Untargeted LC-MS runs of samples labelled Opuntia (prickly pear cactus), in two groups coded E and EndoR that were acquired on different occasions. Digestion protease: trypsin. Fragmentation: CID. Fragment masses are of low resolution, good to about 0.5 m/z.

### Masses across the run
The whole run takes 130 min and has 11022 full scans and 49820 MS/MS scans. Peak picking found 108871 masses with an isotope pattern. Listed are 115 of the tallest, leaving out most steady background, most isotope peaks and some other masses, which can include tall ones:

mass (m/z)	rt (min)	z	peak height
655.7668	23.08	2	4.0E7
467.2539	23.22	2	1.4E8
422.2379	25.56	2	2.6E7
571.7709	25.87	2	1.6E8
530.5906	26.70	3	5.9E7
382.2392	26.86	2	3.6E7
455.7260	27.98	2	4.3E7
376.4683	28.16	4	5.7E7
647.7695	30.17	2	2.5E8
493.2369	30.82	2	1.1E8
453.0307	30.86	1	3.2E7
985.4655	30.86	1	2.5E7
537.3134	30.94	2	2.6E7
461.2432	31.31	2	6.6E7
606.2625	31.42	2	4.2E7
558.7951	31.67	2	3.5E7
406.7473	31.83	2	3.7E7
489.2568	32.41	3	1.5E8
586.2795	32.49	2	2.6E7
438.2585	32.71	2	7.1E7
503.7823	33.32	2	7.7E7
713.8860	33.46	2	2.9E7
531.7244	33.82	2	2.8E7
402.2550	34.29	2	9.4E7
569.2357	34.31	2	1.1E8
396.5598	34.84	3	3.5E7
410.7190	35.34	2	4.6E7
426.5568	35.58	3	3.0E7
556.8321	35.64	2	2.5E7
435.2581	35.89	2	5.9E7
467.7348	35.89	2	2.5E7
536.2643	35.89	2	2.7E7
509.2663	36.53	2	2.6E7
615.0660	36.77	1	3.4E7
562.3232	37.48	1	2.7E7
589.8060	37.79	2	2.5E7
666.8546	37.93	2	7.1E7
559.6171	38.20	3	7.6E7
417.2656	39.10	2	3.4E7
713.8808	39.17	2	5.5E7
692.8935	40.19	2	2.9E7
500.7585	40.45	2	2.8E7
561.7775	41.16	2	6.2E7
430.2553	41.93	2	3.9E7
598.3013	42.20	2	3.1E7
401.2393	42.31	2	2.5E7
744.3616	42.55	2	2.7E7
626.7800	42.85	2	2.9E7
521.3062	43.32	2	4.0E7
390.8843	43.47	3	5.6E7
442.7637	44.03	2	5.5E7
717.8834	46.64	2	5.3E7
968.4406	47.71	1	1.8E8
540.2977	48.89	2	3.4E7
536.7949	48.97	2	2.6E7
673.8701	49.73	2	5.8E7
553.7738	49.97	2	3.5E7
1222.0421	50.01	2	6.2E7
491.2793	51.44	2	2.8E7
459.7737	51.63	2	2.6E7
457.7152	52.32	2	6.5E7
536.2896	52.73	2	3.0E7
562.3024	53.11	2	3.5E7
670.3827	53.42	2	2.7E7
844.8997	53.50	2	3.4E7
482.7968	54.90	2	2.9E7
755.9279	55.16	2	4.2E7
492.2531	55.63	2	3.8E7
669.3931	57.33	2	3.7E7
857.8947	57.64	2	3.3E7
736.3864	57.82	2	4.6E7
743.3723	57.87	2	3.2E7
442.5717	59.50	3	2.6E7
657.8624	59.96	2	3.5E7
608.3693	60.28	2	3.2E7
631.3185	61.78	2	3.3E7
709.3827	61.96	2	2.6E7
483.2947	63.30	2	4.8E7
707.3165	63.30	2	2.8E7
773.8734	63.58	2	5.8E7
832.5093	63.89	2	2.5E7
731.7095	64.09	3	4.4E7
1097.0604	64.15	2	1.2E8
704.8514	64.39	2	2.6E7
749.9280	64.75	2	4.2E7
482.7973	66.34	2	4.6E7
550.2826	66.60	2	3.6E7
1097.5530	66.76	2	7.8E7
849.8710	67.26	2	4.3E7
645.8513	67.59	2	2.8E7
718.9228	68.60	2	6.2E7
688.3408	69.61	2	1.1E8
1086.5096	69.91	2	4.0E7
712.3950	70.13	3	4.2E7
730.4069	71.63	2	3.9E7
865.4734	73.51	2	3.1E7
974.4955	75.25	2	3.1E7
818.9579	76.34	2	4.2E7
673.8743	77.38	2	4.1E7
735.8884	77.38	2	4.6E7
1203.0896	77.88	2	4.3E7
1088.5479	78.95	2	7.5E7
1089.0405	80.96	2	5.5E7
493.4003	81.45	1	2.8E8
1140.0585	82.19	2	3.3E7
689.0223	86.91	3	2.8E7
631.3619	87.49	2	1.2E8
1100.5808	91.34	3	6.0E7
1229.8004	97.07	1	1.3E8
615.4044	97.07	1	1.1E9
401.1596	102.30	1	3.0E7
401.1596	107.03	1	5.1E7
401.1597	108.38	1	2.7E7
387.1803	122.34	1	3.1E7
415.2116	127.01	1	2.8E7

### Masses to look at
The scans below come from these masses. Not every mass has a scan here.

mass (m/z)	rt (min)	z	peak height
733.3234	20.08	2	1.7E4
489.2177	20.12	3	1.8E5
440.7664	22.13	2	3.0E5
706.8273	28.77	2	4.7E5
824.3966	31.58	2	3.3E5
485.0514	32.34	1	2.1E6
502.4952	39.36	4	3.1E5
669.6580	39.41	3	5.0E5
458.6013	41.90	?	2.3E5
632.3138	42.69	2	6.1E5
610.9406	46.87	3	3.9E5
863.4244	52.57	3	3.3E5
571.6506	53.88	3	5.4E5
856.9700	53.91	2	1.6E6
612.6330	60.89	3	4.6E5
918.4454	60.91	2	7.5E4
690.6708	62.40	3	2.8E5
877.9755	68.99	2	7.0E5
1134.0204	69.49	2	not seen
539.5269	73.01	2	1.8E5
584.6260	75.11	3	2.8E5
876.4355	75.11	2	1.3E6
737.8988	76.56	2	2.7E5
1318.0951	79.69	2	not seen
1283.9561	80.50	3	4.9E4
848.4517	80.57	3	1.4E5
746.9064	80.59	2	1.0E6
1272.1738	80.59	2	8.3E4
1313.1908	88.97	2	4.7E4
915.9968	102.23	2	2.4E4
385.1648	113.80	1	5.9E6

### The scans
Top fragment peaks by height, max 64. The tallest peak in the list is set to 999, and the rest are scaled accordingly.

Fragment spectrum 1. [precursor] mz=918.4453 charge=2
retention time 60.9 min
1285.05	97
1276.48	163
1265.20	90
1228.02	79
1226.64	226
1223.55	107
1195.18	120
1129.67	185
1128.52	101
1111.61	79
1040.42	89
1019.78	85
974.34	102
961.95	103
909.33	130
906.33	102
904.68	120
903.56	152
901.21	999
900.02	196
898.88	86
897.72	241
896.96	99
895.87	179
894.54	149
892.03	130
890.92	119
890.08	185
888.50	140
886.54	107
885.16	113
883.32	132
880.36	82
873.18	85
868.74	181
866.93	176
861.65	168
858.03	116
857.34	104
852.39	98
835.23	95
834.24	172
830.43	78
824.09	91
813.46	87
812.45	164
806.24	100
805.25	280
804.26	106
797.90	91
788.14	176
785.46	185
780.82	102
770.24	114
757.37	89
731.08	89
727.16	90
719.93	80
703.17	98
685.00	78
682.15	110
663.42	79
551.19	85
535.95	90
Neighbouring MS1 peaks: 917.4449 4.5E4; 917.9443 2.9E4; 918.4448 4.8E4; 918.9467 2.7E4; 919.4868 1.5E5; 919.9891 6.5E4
Assignments: 757.37 is y6; 1223.55 is y10; 909.33 is parent-H2O 2+
What it could be:
1) LLKEEFGFDDAFNYK 90%

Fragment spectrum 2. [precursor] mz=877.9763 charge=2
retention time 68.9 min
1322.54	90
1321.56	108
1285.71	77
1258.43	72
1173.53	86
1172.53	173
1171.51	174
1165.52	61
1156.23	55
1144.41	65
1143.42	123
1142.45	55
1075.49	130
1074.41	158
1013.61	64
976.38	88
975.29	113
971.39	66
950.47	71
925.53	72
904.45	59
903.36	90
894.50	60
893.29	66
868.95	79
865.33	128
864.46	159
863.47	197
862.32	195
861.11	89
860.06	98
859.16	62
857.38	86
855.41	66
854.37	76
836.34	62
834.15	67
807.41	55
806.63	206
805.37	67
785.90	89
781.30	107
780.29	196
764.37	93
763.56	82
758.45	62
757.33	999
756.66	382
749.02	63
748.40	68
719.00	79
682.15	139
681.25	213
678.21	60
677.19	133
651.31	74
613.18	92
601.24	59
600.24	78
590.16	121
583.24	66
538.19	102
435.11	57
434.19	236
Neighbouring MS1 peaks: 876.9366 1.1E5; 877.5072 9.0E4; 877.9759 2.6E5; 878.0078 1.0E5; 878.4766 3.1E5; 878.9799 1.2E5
Assignments: 434.19 is y3; 590.16 is y5; 677.19 is y6; 805.37 is y7; 862.32 is y8; 975.29 is y9; 1074.41 is y10; 538.19 is y10 2+; 1173.53 is y11; 757.33 is y14 2+; 681.25 is b6; 780.29 is b7; 893.29 is b8; 950.47 is b9; 1165.52 is b11; 1321.56 is b13; 868.95 is parent-H2O 2+; 435.11 is y3 M+1; 678.21 is y6 M+1; 781.30 is b7 M+1; 976.38 is y9 M+1; 1075.49 is y10 M+1; 1322.54 is b13 M+1
What it could be:
1) [+42.0106]-TVPQNVVLGQSGVTWK 99%

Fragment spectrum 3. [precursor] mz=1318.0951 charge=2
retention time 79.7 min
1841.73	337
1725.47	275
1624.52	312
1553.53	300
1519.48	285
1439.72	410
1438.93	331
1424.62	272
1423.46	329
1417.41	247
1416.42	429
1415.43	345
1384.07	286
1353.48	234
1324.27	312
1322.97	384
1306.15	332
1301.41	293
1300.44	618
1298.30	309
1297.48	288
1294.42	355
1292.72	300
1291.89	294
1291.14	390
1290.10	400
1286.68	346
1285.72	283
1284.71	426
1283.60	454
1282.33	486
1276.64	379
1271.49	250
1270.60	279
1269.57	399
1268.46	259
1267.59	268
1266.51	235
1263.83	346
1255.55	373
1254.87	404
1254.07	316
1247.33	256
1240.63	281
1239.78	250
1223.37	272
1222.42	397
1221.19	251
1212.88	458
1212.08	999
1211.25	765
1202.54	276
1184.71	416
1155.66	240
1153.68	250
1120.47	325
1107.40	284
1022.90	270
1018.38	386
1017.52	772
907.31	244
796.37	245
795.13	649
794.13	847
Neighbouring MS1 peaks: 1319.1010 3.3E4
Assignments: 794.13 is y7; 907.31 is y8; 1107.40 is y10; 1222.42 is y11; 1353.48 is y12; 1553.53 is y14; 1624.52 is y15; 1725.47 is y16; 1282.33 is b12; 1841.73 is b17; 1202.54 is y22-H2O 2+; 1211.25 is b11 or y22 2+; 1223.37 is y11 M+1
What it could be:
1) VNPWNVEATAEAMN[+0.9840]EAISMNDAEK 50%

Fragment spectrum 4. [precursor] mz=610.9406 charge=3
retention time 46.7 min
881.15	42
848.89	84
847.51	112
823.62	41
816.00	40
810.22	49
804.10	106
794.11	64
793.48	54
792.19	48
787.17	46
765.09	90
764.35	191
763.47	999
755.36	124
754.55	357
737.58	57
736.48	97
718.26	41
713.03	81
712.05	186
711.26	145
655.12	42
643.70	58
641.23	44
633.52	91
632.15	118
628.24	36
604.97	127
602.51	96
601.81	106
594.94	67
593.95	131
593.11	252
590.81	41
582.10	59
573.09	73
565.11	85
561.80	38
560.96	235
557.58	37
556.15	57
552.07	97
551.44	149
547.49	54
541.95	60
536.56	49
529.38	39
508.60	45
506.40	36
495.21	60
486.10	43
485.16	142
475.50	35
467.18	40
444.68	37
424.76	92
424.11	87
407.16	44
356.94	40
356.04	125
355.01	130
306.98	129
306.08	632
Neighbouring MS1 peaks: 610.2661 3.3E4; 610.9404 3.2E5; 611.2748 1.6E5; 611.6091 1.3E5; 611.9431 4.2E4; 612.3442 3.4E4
Assignments: 306.08 is y2; 565.11 is y5; 712.05 is y6; 560.96 is y10 2+; 804.10 is y14 2+; 847.51 is y15 2+; 467.18 is b4; 711.26 is b6; 810.22 is b7; 763.47 is b14 2+; 754.55 is b14-H2O 2+; 604.97 is parent-H2O 3+; 713.03 is y6 M+1
What it could be:
1) HSLEEDVATHFSGDMR 99%

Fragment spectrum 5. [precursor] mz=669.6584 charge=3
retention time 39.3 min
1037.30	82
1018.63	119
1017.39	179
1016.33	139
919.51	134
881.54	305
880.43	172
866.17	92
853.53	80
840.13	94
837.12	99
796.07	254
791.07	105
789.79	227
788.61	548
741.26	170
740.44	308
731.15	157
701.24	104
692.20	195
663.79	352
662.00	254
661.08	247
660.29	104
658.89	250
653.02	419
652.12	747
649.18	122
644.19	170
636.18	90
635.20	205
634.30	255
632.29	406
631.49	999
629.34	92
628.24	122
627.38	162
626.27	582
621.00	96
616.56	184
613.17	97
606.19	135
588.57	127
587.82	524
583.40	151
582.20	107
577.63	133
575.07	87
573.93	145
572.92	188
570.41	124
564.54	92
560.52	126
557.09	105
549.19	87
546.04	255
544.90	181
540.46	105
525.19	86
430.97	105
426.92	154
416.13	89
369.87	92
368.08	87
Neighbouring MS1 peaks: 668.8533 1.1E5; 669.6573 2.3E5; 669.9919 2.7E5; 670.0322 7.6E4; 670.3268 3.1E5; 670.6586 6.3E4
Assignments: 416.13 is y3; 626.27 is y5; 740.44 is y6; 1016.33 is y8; 572.92 is y9 2+; 616.56 is y10 2+; 788.61 is y13 2+; 587.82 is y15 3+; 631.49 is y16 3+; 634.30 is b11 2+; 644.19 is b6-H2O; 663.79 is parent-H2O 3+; 627.38 is y5 M+1; 741.26 is y6 M+1
What it could be:
1) DMGKDDNSKFENPILQR 99%

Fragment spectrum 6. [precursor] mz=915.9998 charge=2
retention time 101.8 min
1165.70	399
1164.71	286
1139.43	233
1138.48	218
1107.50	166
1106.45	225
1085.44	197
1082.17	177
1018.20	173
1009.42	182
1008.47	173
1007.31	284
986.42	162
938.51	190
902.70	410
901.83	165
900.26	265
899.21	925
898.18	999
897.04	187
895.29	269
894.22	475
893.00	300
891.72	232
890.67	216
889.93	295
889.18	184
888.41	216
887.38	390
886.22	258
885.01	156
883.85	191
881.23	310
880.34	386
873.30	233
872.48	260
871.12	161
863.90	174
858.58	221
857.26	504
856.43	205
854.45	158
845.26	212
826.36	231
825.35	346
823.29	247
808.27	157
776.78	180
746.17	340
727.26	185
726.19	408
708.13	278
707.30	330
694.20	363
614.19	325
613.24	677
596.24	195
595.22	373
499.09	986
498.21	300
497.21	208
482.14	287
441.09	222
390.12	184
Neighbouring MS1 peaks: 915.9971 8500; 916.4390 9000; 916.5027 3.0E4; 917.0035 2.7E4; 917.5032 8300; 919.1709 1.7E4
Assignments: 390.12 is y4; 746.17 is y7; 845.26 is y8; 986.42 is b9; 1085.44 is b10
What it could be:
1) FALEIVEALVNEIGADK 50%
2) AAPAAGGGGGGVAIDVHGLKR 15%
The fragments do not clearly separate these candidates.

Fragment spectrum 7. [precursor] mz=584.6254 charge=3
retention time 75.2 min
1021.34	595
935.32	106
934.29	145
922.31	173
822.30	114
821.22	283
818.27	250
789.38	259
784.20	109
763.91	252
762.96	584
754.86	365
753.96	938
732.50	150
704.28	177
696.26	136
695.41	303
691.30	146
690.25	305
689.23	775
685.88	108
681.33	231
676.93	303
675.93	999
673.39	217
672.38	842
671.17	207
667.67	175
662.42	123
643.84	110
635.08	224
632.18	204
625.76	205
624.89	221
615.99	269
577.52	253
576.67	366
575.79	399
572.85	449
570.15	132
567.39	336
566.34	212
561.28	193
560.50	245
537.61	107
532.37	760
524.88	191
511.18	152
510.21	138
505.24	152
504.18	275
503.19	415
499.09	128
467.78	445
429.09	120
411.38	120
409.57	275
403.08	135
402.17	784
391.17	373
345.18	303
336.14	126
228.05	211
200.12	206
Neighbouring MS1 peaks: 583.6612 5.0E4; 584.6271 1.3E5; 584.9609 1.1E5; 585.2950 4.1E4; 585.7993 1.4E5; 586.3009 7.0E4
Assignments: 345.18 is y3; 402.17 is y4; 503.19 is y5; 632.18 is y6; 689.23 is y7; 818.27 is y8; 409.57 is y8 2+; 624.89 is y12 2+; 681.33 is y13 2+; 762.96 is y14 2+; 228.05 is b2; 391.17 is b3; 821.22 is b7; 934.29 is b8; 467.78 is b8 2+; 532.37 is b9 2+; 675.93 is b12 2+; 704.28 is b13 2+; 789.38 is b15 2+; 695.41 is b13-H2O 2+; 200.12 is a2; 403.08 is y4 M+1; 690.25 is y7 M+1; 822.30 is b7 M+1; 935.32 is b8 M+1
What it could be:
1) NLYIMDALEGETGGIR 99%

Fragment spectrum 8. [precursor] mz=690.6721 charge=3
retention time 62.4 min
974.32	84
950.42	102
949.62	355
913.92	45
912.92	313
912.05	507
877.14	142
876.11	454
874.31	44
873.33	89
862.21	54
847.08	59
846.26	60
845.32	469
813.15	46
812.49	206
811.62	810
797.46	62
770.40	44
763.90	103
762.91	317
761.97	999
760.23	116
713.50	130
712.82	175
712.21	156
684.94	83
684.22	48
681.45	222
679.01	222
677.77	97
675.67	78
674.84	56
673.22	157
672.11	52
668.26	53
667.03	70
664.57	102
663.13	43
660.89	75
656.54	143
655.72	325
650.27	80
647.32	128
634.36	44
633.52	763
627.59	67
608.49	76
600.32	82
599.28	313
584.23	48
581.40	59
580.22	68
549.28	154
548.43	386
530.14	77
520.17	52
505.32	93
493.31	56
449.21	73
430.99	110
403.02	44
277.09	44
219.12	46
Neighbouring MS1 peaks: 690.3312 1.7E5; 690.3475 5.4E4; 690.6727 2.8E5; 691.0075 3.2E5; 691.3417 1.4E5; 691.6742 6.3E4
Assignments: 505.32 is y8 2+; 599.28 is y10 2+; 655.72 is y11 2+; 712.82 is y12 2+; 761.97 is y13 2+; 811.62 is y14 2+; 876.11 is y15 2+; 949.62 is y16 2+; 633.52 is y16 3+; 449.21 is b4; 647.32 is b6; 760.23 is b7; 873.33 is b8; 667.03 is b12 2+; 530.14 is b5-H2O; 548.43 is b5 or y9 2+; 684.94 is parent-H2O 3+; 874.31 is b8 M+1
What it could be:
1) GDFEVVLITSDRDEEAFK 99%

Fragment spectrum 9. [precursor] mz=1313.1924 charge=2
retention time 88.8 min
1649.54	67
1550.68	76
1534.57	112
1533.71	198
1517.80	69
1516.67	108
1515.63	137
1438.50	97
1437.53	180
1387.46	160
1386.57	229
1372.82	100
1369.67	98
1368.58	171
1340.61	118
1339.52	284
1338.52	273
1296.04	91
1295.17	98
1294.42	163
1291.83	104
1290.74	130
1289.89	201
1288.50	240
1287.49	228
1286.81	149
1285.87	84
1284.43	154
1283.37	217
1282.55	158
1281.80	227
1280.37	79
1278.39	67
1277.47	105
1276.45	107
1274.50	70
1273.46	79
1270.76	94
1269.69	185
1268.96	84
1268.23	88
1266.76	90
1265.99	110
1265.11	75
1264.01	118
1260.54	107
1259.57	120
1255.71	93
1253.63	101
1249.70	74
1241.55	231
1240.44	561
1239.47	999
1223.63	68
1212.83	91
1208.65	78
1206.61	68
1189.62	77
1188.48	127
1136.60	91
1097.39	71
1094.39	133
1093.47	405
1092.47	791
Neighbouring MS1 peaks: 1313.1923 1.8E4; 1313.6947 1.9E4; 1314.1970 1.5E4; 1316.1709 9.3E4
Assignments: 1092.47 is y10; 1239.47 is y11; 1338.52 is y12; 1437.53 is y13; 1550.68 is y14; 1188.48 is b12; 1287.49 is b13; 1386.57 is b14; 1533.71 is b15; 1368.58 is b14-H2O; 1515.63 is b15-H2O; 1093.47 is y10 M+1; 1189.62 is b12 M+1; 1240.44 is y11 M+1; 1339.52 is y12 M+1; 1369.67 is b14-H2O M+1; 1387.46 is b14 M+1; 1438.50 is y13 M+1; 1534.57 is b15 M+1
What it could be:
1) LIAEAASYGAQLVVFPEAFVGGYPR 60%

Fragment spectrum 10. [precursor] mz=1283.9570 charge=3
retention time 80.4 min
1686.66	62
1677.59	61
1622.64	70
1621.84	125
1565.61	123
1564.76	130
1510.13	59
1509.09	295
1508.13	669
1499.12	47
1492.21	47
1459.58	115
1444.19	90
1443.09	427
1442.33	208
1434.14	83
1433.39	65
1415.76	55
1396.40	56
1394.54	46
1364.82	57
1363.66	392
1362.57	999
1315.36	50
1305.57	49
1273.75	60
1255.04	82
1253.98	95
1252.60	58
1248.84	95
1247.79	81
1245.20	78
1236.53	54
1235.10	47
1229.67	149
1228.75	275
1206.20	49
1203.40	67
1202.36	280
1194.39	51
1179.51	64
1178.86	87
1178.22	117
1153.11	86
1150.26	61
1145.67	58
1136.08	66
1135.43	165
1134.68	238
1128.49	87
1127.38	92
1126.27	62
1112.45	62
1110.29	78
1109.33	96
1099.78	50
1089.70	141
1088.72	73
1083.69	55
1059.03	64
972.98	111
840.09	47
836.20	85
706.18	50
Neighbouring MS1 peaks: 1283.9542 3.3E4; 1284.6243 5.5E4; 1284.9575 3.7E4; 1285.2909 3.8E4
Assignments: 1134.68 is y22 2+; 1178.22 is y23 2+; 1228.75 is y24 2+; 1362.57 is y27 2+; 1442.33 is y28 2+; 1508.13 is y29 2+; 1153.11 is y34 3+; 836.20 is b8; 1127.38 is b10; 1394.54 is b13; 1459.58 is b28-H2O 2+ or b28-NH3 2+; 1564.76 is b15-H2O or y30 2+
What it could be:
1) FVFSGANIMC[+57.0215]PGLTSPGGALDEEVEAERPVAIMAEGK 60%

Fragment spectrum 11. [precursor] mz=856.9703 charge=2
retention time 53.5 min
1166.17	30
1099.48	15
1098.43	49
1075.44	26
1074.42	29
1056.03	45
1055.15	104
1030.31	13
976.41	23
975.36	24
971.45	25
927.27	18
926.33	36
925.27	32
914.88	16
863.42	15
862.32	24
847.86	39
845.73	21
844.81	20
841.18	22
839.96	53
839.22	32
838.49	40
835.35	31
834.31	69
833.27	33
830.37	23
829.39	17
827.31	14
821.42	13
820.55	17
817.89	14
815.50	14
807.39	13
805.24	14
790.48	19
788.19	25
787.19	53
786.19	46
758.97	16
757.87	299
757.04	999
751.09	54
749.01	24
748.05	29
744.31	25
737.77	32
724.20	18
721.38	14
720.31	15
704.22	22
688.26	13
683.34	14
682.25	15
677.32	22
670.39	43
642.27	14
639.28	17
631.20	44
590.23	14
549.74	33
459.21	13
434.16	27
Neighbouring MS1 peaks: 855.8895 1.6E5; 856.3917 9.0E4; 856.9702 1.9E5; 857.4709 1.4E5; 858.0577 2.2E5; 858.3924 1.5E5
Compared with scan 2, this peptide measures about 42.01 Da lighter. Recurring here: scan 2's y3, y6, y8 and y14 2+.
Assignments: 434.16 is y3; 677.32 is y6; 862.32 is y8; 757.04 is y14 2+; 863.42 is y8 M+1
What it could be:
1) TVPQNVVLGQSGVTWK 99%

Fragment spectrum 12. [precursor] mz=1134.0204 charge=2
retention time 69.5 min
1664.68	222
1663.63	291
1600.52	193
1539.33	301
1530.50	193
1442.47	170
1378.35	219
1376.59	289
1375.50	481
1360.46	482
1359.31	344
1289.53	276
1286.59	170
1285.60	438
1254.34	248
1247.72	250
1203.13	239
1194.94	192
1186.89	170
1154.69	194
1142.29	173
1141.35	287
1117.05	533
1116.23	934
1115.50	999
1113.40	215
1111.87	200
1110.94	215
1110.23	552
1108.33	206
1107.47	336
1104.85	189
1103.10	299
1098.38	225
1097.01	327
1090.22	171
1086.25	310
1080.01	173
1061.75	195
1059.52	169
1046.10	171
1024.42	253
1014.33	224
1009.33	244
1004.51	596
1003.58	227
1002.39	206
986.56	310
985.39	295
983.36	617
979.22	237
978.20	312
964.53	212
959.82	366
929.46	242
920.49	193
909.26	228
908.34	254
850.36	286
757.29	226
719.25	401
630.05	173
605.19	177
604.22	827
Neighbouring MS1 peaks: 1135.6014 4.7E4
Assignments: 604.22 is y5; 719.25 is y6; 850.36 is y7; 978.20 is y8; 1141.35 is y9; 1442.47 is y12; 1600.52 is y14; 1289.53 is b12; 1663.63 is b15; 985.39 is a10; 605.19 is y5 M+1; 979.22 is y8 M+1; 1142.29 is y9 M+1; 1664.68 is b15 M+1
What it could be:
1) IFFGSDGTSTLYQMDPQTMK 90%

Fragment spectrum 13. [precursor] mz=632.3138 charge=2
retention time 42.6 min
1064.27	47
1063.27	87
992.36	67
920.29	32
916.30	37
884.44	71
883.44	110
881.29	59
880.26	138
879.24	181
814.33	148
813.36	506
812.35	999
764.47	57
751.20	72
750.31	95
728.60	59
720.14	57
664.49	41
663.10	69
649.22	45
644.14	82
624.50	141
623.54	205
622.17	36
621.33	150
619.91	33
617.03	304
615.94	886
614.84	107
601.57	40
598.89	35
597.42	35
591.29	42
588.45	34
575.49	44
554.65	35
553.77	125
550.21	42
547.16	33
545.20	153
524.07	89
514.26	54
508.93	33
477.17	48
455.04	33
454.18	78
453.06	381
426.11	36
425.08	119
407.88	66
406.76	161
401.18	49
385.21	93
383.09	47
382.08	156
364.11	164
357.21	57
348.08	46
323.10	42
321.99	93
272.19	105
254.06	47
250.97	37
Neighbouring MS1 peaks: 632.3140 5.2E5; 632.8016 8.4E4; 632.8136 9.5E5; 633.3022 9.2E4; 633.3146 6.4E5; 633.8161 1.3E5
Assignments: 348.08 is y3; 477.17 is y4; 750.31 is y6; 879.24 is y7; 992.36 is y8; 1063.27 is y9; 272.19 is b3; 385.21 is b4; 514.26 is b5; 916.30 is b8; 254.06 is b3-H2O; 357.21 is a4; 623.54 is parent-H2O 2+; 1064.27 is y9 M+1
What it could be:
1) LSAIESWENSK 90%

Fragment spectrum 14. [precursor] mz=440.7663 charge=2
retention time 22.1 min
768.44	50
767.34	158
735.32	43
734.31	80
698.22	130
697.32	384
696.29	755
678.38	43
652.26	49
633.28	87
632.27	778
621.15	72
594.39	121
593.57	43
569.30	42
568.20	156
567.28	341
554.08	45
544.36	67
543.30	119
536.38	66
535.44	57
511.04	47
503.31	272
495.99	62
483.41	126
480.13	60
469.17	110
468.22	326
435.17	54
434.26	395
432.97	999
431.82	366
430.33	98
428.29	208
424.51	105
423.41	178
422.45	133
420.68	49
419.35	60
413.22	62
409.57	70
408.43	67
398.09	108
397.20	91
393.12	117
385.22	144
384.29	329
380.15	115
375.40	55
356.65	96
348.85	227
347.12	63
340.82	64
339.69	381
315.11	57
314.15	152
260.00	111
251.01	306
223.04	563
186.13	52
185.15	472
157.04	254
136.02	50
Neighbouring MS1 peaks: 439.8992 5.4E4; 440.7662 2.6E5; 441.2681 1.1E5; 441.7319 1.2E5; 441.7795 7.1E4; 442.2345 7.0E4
Assignments: 260.00 is y2; 397.20 is y3; 468.22 is y4; 567.28 is y5; 696.29 is y6; 348.85 is y6 2+; 767.34 is y7; 384.29 is y7 2+; 185.15 is b2; 314.15 is b3; 413.22 is b4; 621.15 is b6; 734.31 is b7; 380.15 is y3-NH3; 678.38 is y6-H2O; 157.04 is a2; 431.82 is parent-H2O 2+; 469.17 is y4 M+1; 568.20 is y5 M+1; 697.32 is y6 M+1; 735.32 is b7 M+1; 768.44 is y7 M+1
What it could be:
1) LAEVAHLK 99%

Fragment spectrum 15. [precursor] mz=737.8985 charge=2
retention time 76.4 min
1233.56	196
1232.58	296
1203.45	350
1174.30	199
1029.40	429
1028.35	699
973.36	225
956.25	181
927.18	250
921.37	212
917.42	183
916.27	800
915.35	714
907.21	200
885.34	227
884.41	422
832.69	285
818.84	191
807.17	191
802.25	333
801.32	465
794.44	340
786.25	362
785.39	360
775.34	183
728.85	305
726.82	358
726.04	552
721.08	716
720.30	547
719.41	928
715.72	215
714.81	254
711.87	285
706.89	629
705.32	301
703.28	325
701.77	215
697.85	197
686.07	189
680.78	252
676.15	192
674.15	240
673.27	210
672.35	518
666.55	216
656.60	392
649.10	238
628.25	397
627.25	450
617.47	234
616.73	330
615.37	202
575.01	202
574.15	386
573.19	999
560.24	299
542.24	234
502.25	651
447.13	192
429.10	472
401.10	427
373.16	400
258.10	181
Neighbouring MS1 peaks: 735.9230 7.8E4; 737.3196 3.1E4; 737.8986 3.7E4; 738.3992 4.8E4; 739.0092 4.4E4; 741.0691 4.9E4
Assignments: 373.16 is y3; 502.25 is y4; 573.19 is y5; 672.35 is y6; 801.32 is y7; 401.10 is y7 2+; 915.35 is y8; 1028.35 is y9; 1232.58 is y11; 616.73 is y11 2+; 447.13 is b4; 560.24 is b5; 674.15 is b6; 973.36 is b9; 429.10 is b4-H2O; 542.24 is b5-H2O; 728.85 is parent-H2O 2+; 574.15 is y5 M+1; 673.27 is y6 M+1; 1029.40 is y9 M+1; 1233.56 is y11 M+1
What it could be:
1) EIGFLNEVAEVVR 98%

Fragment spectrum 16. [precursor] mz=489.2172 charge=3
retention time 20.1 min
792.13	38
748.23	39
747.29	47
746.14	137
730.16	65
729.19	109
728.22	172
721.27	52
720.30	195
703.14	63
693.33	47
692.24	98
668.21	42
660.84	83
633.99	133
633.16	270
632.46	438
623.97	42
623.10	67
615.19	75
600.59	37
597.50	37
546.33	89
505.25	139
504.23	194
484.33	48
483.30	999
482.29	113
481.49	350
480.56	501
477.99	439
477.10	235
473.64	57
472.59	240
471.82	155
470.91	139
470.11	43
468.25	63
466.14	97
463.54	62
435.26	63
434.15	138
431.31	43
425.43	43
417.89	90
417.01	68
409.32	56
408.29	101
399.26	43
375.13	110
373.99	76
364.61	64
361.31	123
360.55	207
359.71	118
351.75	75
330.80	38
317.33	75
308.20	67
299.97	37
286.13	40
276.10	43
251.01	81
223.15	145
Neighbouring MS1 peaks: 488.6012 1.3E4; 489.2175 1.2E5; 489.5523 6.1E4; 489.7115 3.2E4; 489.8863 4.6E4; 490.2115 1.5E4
Assignments: 375.13 is y3; 504.23 is y4; 633.16 is y5; 720.30 is y6; 360.55 is y6 2+; 434.15 is y7 2+; 477.99 is y8 2+; 632.46 is y11 2+; 746.14 is b7; 546.33 is b10 2+; 615.19 is y5-H2O; 728.22 is b7-H2O; 408.29 is b8-H2O 2+; 276.10 is a3; 483.30 is parent-H2O 3+; 633.99 is y5 M+1; 721.27 is y6 M+1; 747.29 is b7 M+1
What it could be:
1) AMTHASFSEENNK 99%

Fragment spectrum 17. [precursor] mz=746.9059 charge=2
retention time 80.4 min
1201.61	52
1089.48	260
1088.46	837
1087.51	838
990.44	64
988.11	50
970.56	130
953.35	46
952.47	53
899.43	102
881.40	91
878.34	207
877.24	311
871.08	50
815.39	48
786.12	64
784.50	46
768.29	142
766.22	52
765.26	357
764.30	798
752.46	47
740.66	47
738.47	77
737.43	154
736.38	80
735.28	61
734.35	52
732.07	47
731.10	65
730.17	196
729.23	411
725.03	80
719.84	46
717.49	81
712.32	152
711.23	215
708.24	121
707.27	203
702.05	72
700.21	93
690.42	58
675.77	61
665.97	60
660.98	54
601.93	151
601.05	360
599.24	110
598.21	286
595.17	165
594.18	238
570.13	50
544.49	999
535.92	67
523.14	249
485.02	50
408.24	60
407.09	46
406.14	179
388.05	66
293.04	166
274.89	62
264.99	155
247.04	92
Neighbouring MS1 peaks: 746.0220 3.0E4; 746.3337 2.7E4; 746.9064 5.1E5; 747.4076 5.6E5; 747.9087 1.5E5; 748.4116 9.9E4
Assignments: 408.24 is y3; 523.14 is y4; 594.18 is y5; 707.27 is y6; 764.30 is y7; 877.24 is y8; 990.44 is y9; 1087.51 is y10; 544.49 is y10 2+; 601.05 is y11 2+; 293.04 is b2; 406.14 is b3; 729.23 is b6; 899.43 is b8; 970.56 is b9; 274.89 is b2-H2O; 388.05 is b3-H2O; 485.02 is b4-H2O; 598.21 is b5-H2O; 711.23 is b6-H2O; 768.29 is b7-H2O; 881.40 is b8-H2O; 952.47 is b9-H2O; 264.99 is a2; 407.09 is b3 M+1; 599.24 is b5-H2O M+1; 708.24 is y6 M+1; 730.17 is b6 M+1; 765.26 is y7 M+1; 878.34 is y8 M+1
What it could be:
1) EYLPILGLADFNK 99%

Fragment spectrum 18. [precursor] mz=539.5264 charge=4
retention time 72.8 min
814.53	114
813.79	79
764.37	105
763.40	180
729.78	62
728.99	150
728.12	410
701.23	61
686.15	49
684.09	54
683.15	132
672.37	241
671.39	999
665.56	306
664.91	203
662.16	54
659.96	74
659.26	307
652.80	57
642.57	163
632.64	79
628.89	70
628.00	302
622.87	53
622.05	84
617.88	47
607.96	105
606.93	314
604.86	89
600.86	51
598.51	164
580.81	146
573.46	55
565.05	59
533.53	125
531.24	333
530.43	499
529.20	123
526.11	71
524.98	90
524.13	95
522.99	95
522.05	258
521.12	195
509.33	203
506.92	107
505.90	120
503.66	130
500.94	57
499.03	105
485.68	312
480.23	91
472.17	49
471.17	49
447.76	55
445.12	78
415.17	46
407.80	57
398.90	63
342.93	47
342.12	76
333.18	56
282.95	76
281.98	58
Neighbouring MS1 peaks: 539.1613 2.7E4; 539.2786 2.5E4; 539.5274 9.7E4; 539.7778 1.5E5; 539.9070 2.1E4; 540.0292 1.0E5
Assignments: no ion series assigned
What it could be: unidentified

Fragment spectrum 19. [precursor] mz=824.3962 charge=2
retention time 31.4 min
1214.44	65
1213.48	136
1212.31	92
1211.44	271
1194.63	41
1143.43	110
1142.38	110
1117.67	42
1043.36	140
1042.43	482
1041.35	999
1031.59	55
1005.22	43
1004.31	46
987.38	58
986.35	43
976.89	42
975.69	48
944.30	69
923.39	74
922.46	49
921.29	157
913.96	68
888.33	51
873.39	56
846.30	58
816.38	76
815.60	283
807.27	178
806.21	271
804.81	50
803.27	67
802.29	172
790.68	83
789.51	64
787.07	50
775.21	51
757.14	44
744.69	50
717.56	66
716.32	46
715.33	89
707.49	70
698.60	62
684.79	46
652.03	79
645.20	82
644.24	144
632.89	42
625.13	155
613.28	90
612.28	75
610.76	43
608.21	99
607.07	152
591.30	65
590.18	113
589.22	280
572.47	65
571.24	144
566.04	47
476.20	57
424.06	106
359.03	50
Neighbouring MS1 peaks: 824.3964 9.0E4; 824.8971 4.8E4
Assignments: 476.20 is y4; 644.24 is y6; 715.33 is y7; 802.29 is y8; 873.39 is y9; 944.30 is y10; 1041.35 is y11; 1142.38 is y12; 1213.48 is y13; 607.07 is b6; 775.21 is b8; 846.30 is b9; 1004.31 is b11; 589.22 is b6-H2O; 757.14 is b8-H2O; 986.35 is b11-H2O; 815.60 is parent-H2O 2+; 590.18 is b6-H2O M+1; 716.32 is y7 M+1; 803.27 is y8 M+1; 1042.43 is y11 M+1; 1214.44 is y13 M+1
What it could be:
1) FSAEATPAASAPAAEEK 99%

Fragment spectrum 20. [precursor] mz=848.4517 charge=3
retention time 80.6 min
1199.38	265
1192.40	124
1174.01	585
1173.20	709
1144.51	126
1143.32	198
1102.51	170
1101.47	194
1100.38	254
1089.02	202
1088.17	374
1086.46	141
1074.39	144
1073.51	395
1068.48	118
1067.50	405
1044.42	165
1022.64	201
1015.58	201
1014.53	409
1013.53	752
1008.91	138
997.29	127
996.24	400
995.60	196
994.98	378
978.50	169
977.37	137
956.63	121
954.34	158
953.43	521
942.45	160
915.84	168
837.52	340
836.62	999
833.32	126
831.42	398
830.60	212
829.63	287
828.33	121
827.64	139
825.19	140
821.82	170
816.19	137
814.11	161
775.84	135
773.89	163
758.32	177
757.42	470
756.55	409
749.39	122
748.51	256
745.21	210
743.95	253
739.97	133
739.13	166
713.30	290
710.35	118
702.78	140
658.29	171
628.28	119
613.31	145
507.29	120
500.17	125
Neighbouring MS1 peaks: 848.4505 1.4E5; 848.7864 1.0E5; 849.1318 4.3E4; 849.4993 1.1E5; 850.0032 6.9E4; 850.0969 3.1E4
Assignments: 1013.53 is y9; 710.35 is y13 2+; 915.84 is y18 2+; 1022.64 is y20 2+; 500.17 is b5; 713.30 is b7; 1067.50 is b11; 628.28 is b13 2+; 978.50 is b10-H2O; 1014.53 is y9 M+1; 1068.48 is b11 M+1
What it could be:
1) SINNANVLAVAGMSTSPETAIEILK 90%

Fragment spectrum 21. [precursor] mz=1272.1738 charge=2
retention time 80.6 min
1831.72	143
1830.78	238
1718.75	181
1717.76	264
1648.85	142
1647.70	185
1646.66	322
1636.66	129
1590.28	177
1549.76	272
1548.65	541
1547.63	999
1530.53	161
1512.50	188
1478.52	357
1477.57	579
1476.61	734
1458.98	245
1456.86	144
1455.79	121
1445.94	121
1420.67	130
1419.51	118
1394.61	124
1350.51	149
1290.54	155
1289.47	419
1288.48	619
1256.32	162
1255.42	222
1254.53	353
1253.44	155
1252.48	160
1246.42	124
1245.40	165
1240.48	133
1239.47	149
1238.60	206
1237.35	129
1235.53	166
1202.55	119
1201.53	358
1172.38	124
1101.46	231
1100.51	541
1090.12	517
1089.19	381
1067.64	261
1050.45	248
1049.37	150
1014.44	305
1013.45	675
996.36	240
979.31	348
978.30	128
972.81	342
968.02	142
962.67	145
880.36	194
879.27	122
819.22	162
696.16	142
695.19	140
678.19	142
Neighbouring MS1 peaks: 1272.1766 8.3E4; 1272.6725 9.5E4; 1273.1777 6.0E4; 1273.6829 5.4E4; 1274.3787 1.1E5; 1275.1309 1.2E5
Assignments: 1013.45 is y9; 1100.51 is y10; 1201.53 is y11; 1288.48 is y12; 1419.51 is y13; 1476.61 is y14; 1547.63 is y15; 1646.66 is y16; 1717.76 is y17; 1830.78 is y18; 996.36 is b10; 1530.53 is b16; 695.19 is b7-H2O; 696.16 is b7-NH3; 879.27 is b9-H2O; 880.36 is b9-NH3; 978.30 is b10-H2O; 979.31 is b10-NH3; 1049.37 is b11-H2O; 1050.45 is b11-NH3; 1014.44 is y9 M+1; 1101.46 is y10 M+1; 1202.55 is y11 M+1; 1289.47 is y12 M+1; 1420.67 is y13 M+1; 1477.57 is y14 M+1; 1548.65 is y15 M+1; 1647.70 is y16 M+1; 1718.75 is y17 M+1; 1831.72 is y18 M+1
What it could be:
1) SINNANVLAVAGMSTSPETAIEILK 90%

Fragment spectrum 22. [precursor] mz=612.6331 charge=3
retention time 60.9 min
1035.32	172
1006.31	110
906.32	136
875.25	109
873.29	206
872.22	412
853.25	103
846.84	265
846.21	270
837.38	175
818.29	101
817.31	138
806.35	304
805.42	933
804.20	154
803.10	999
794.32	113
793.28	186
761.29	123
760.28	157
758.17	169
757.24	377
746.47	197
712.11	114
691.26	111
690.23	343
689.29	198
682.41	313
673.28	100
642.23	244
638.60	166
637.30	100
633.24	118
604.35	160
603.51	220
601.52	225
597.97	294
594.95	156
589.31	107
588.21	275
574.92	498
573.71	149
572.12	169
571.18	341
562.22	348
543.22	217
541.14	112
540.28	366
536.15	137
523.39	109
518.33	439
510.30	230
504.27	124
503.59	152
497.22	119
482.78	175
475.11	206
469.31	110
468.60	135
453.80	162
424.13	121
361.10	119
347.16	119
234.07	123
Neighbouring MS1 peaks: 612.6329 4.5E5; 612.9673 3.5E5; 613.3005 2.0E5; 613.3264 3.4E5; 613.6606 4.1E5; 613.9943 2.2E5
Assignments: 424.13 is y3; 571.18 is y4; 642.23 is y5; 757.24 is y6; 872.22 is y7; 510.30 is y8 2+; 805.42 is y13 2+; 574.92 is y14 3+; 760.28 is b6; 817.31 is b7; 482.78 is b8 2+; 540.28 is b9 2+; 597.97 is b10 2+; 633.24 is b11 2+; 572.12 is y4 M+1; 758.17 is y6 M+1; 873.29 is y7 M+1
What it could be:
1) LLKEEFGFDDAFNYK 99%

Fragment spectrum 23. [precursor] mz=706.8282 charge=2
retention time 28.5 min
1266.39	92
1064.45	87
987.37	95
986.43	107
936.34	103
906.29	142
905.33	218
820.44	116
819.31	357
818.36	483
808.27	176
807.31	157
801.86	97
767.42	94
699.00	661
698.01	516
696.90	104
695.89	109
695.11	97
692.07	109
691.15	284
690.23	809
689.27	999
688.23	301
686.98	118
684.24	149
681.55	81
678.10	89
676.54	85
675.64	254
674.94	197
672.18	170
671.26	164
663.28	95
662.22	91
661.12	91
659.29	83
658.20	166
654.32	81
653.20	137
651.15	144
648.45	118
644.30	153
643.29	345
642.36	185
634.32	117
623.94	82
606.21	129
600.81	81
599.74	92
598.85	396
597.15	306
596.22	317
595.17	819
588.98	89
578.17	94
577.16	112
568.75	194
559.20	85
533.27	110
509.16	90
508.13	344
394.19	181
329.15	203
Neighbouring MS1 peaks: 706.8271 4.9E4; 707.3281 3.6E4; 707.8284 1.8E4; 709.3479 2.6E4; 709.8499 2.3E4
Assignments: 394.19 is y3; 508.13 is y4; 595.17 is y5; 807.31 is y7; 1064.45 is y9; 606.21 is b5; 818.36 is b7; 905.33 is b8; 1266.39 is b11; 577.16 is y5-H2O; 688.23 is b6-NH3; 698.01 is parent-H2O 2+; 509.16 is y4 M+1; 596.22 is y5 M+1; 906.29 is b8 M+1
What it could be:
1) GYQEQVLSNC[+57.0215]SK 99%

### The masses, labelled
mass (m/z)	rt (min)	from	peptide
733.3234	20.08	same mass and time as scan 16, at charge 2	AMTHASFSEENNK
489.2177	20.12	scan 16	AMTHASFSEENNK
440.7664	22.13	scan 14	LAEVAHLK
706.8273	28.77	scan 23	GYQEQVLSNC[+57.0215]SK
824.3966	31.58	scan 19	FSAEATPAASAPAAEEK
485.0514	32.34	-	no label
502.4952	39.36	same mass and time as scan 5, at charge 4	DMGKDDNSKFENPILQR
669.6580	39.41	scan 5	DMGKDDNSKFENPILQR
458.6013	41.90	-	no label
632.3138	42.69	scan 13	LSAIESWENSK
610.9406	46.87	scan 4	HSLEEDVATHFSGDMR
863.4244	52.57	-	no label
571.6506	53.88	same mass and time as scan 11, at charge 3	TVPQNVVLGQSGVTWK
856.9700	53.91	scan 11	TVPQNVVLGQSGVTWK
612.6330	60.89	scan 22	LLKEEFGFDDAFNYK
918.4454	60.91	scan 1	LLKEEFGFDDAFNYK
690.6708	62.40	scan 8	GDFEVVLITSDRDEEAFK
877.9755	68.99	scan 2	[+42.0106]-TVPQNVVLGQSGVTWK
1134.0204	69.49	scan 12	IFFGSDGTSTLYQMDPQTMK
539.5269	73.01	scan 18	no label
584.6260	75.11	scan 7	NLYIMDALEGETGGIR
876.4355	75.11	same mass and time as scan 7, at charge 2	NLYIMDALEGETGGIR
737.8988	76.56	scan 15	EIGFLNEVAEVVR
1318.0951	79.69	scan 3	VNPWNVEATAEAMN[+0.9840]EAISMNDAEK (only a guess)
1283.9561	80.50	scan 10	FVFSGANIMC[+57.0215]PGLTSPGGALDEEVEAERPVAIMAEGK (uncertain)
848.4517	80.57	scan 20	SINNANVLAVAGMSTSPETAIEILK
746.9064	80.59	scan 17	EYLPILGLADFNK
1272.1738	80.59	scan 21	SINNANVLAVAGMSTSPETAIEILK
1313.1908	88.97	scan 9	LIAEAASYGAQLVVFPEAFVGGYPR (uncertain)
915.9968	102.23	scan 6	FALEIVEALVNEIGADK (only a guess)
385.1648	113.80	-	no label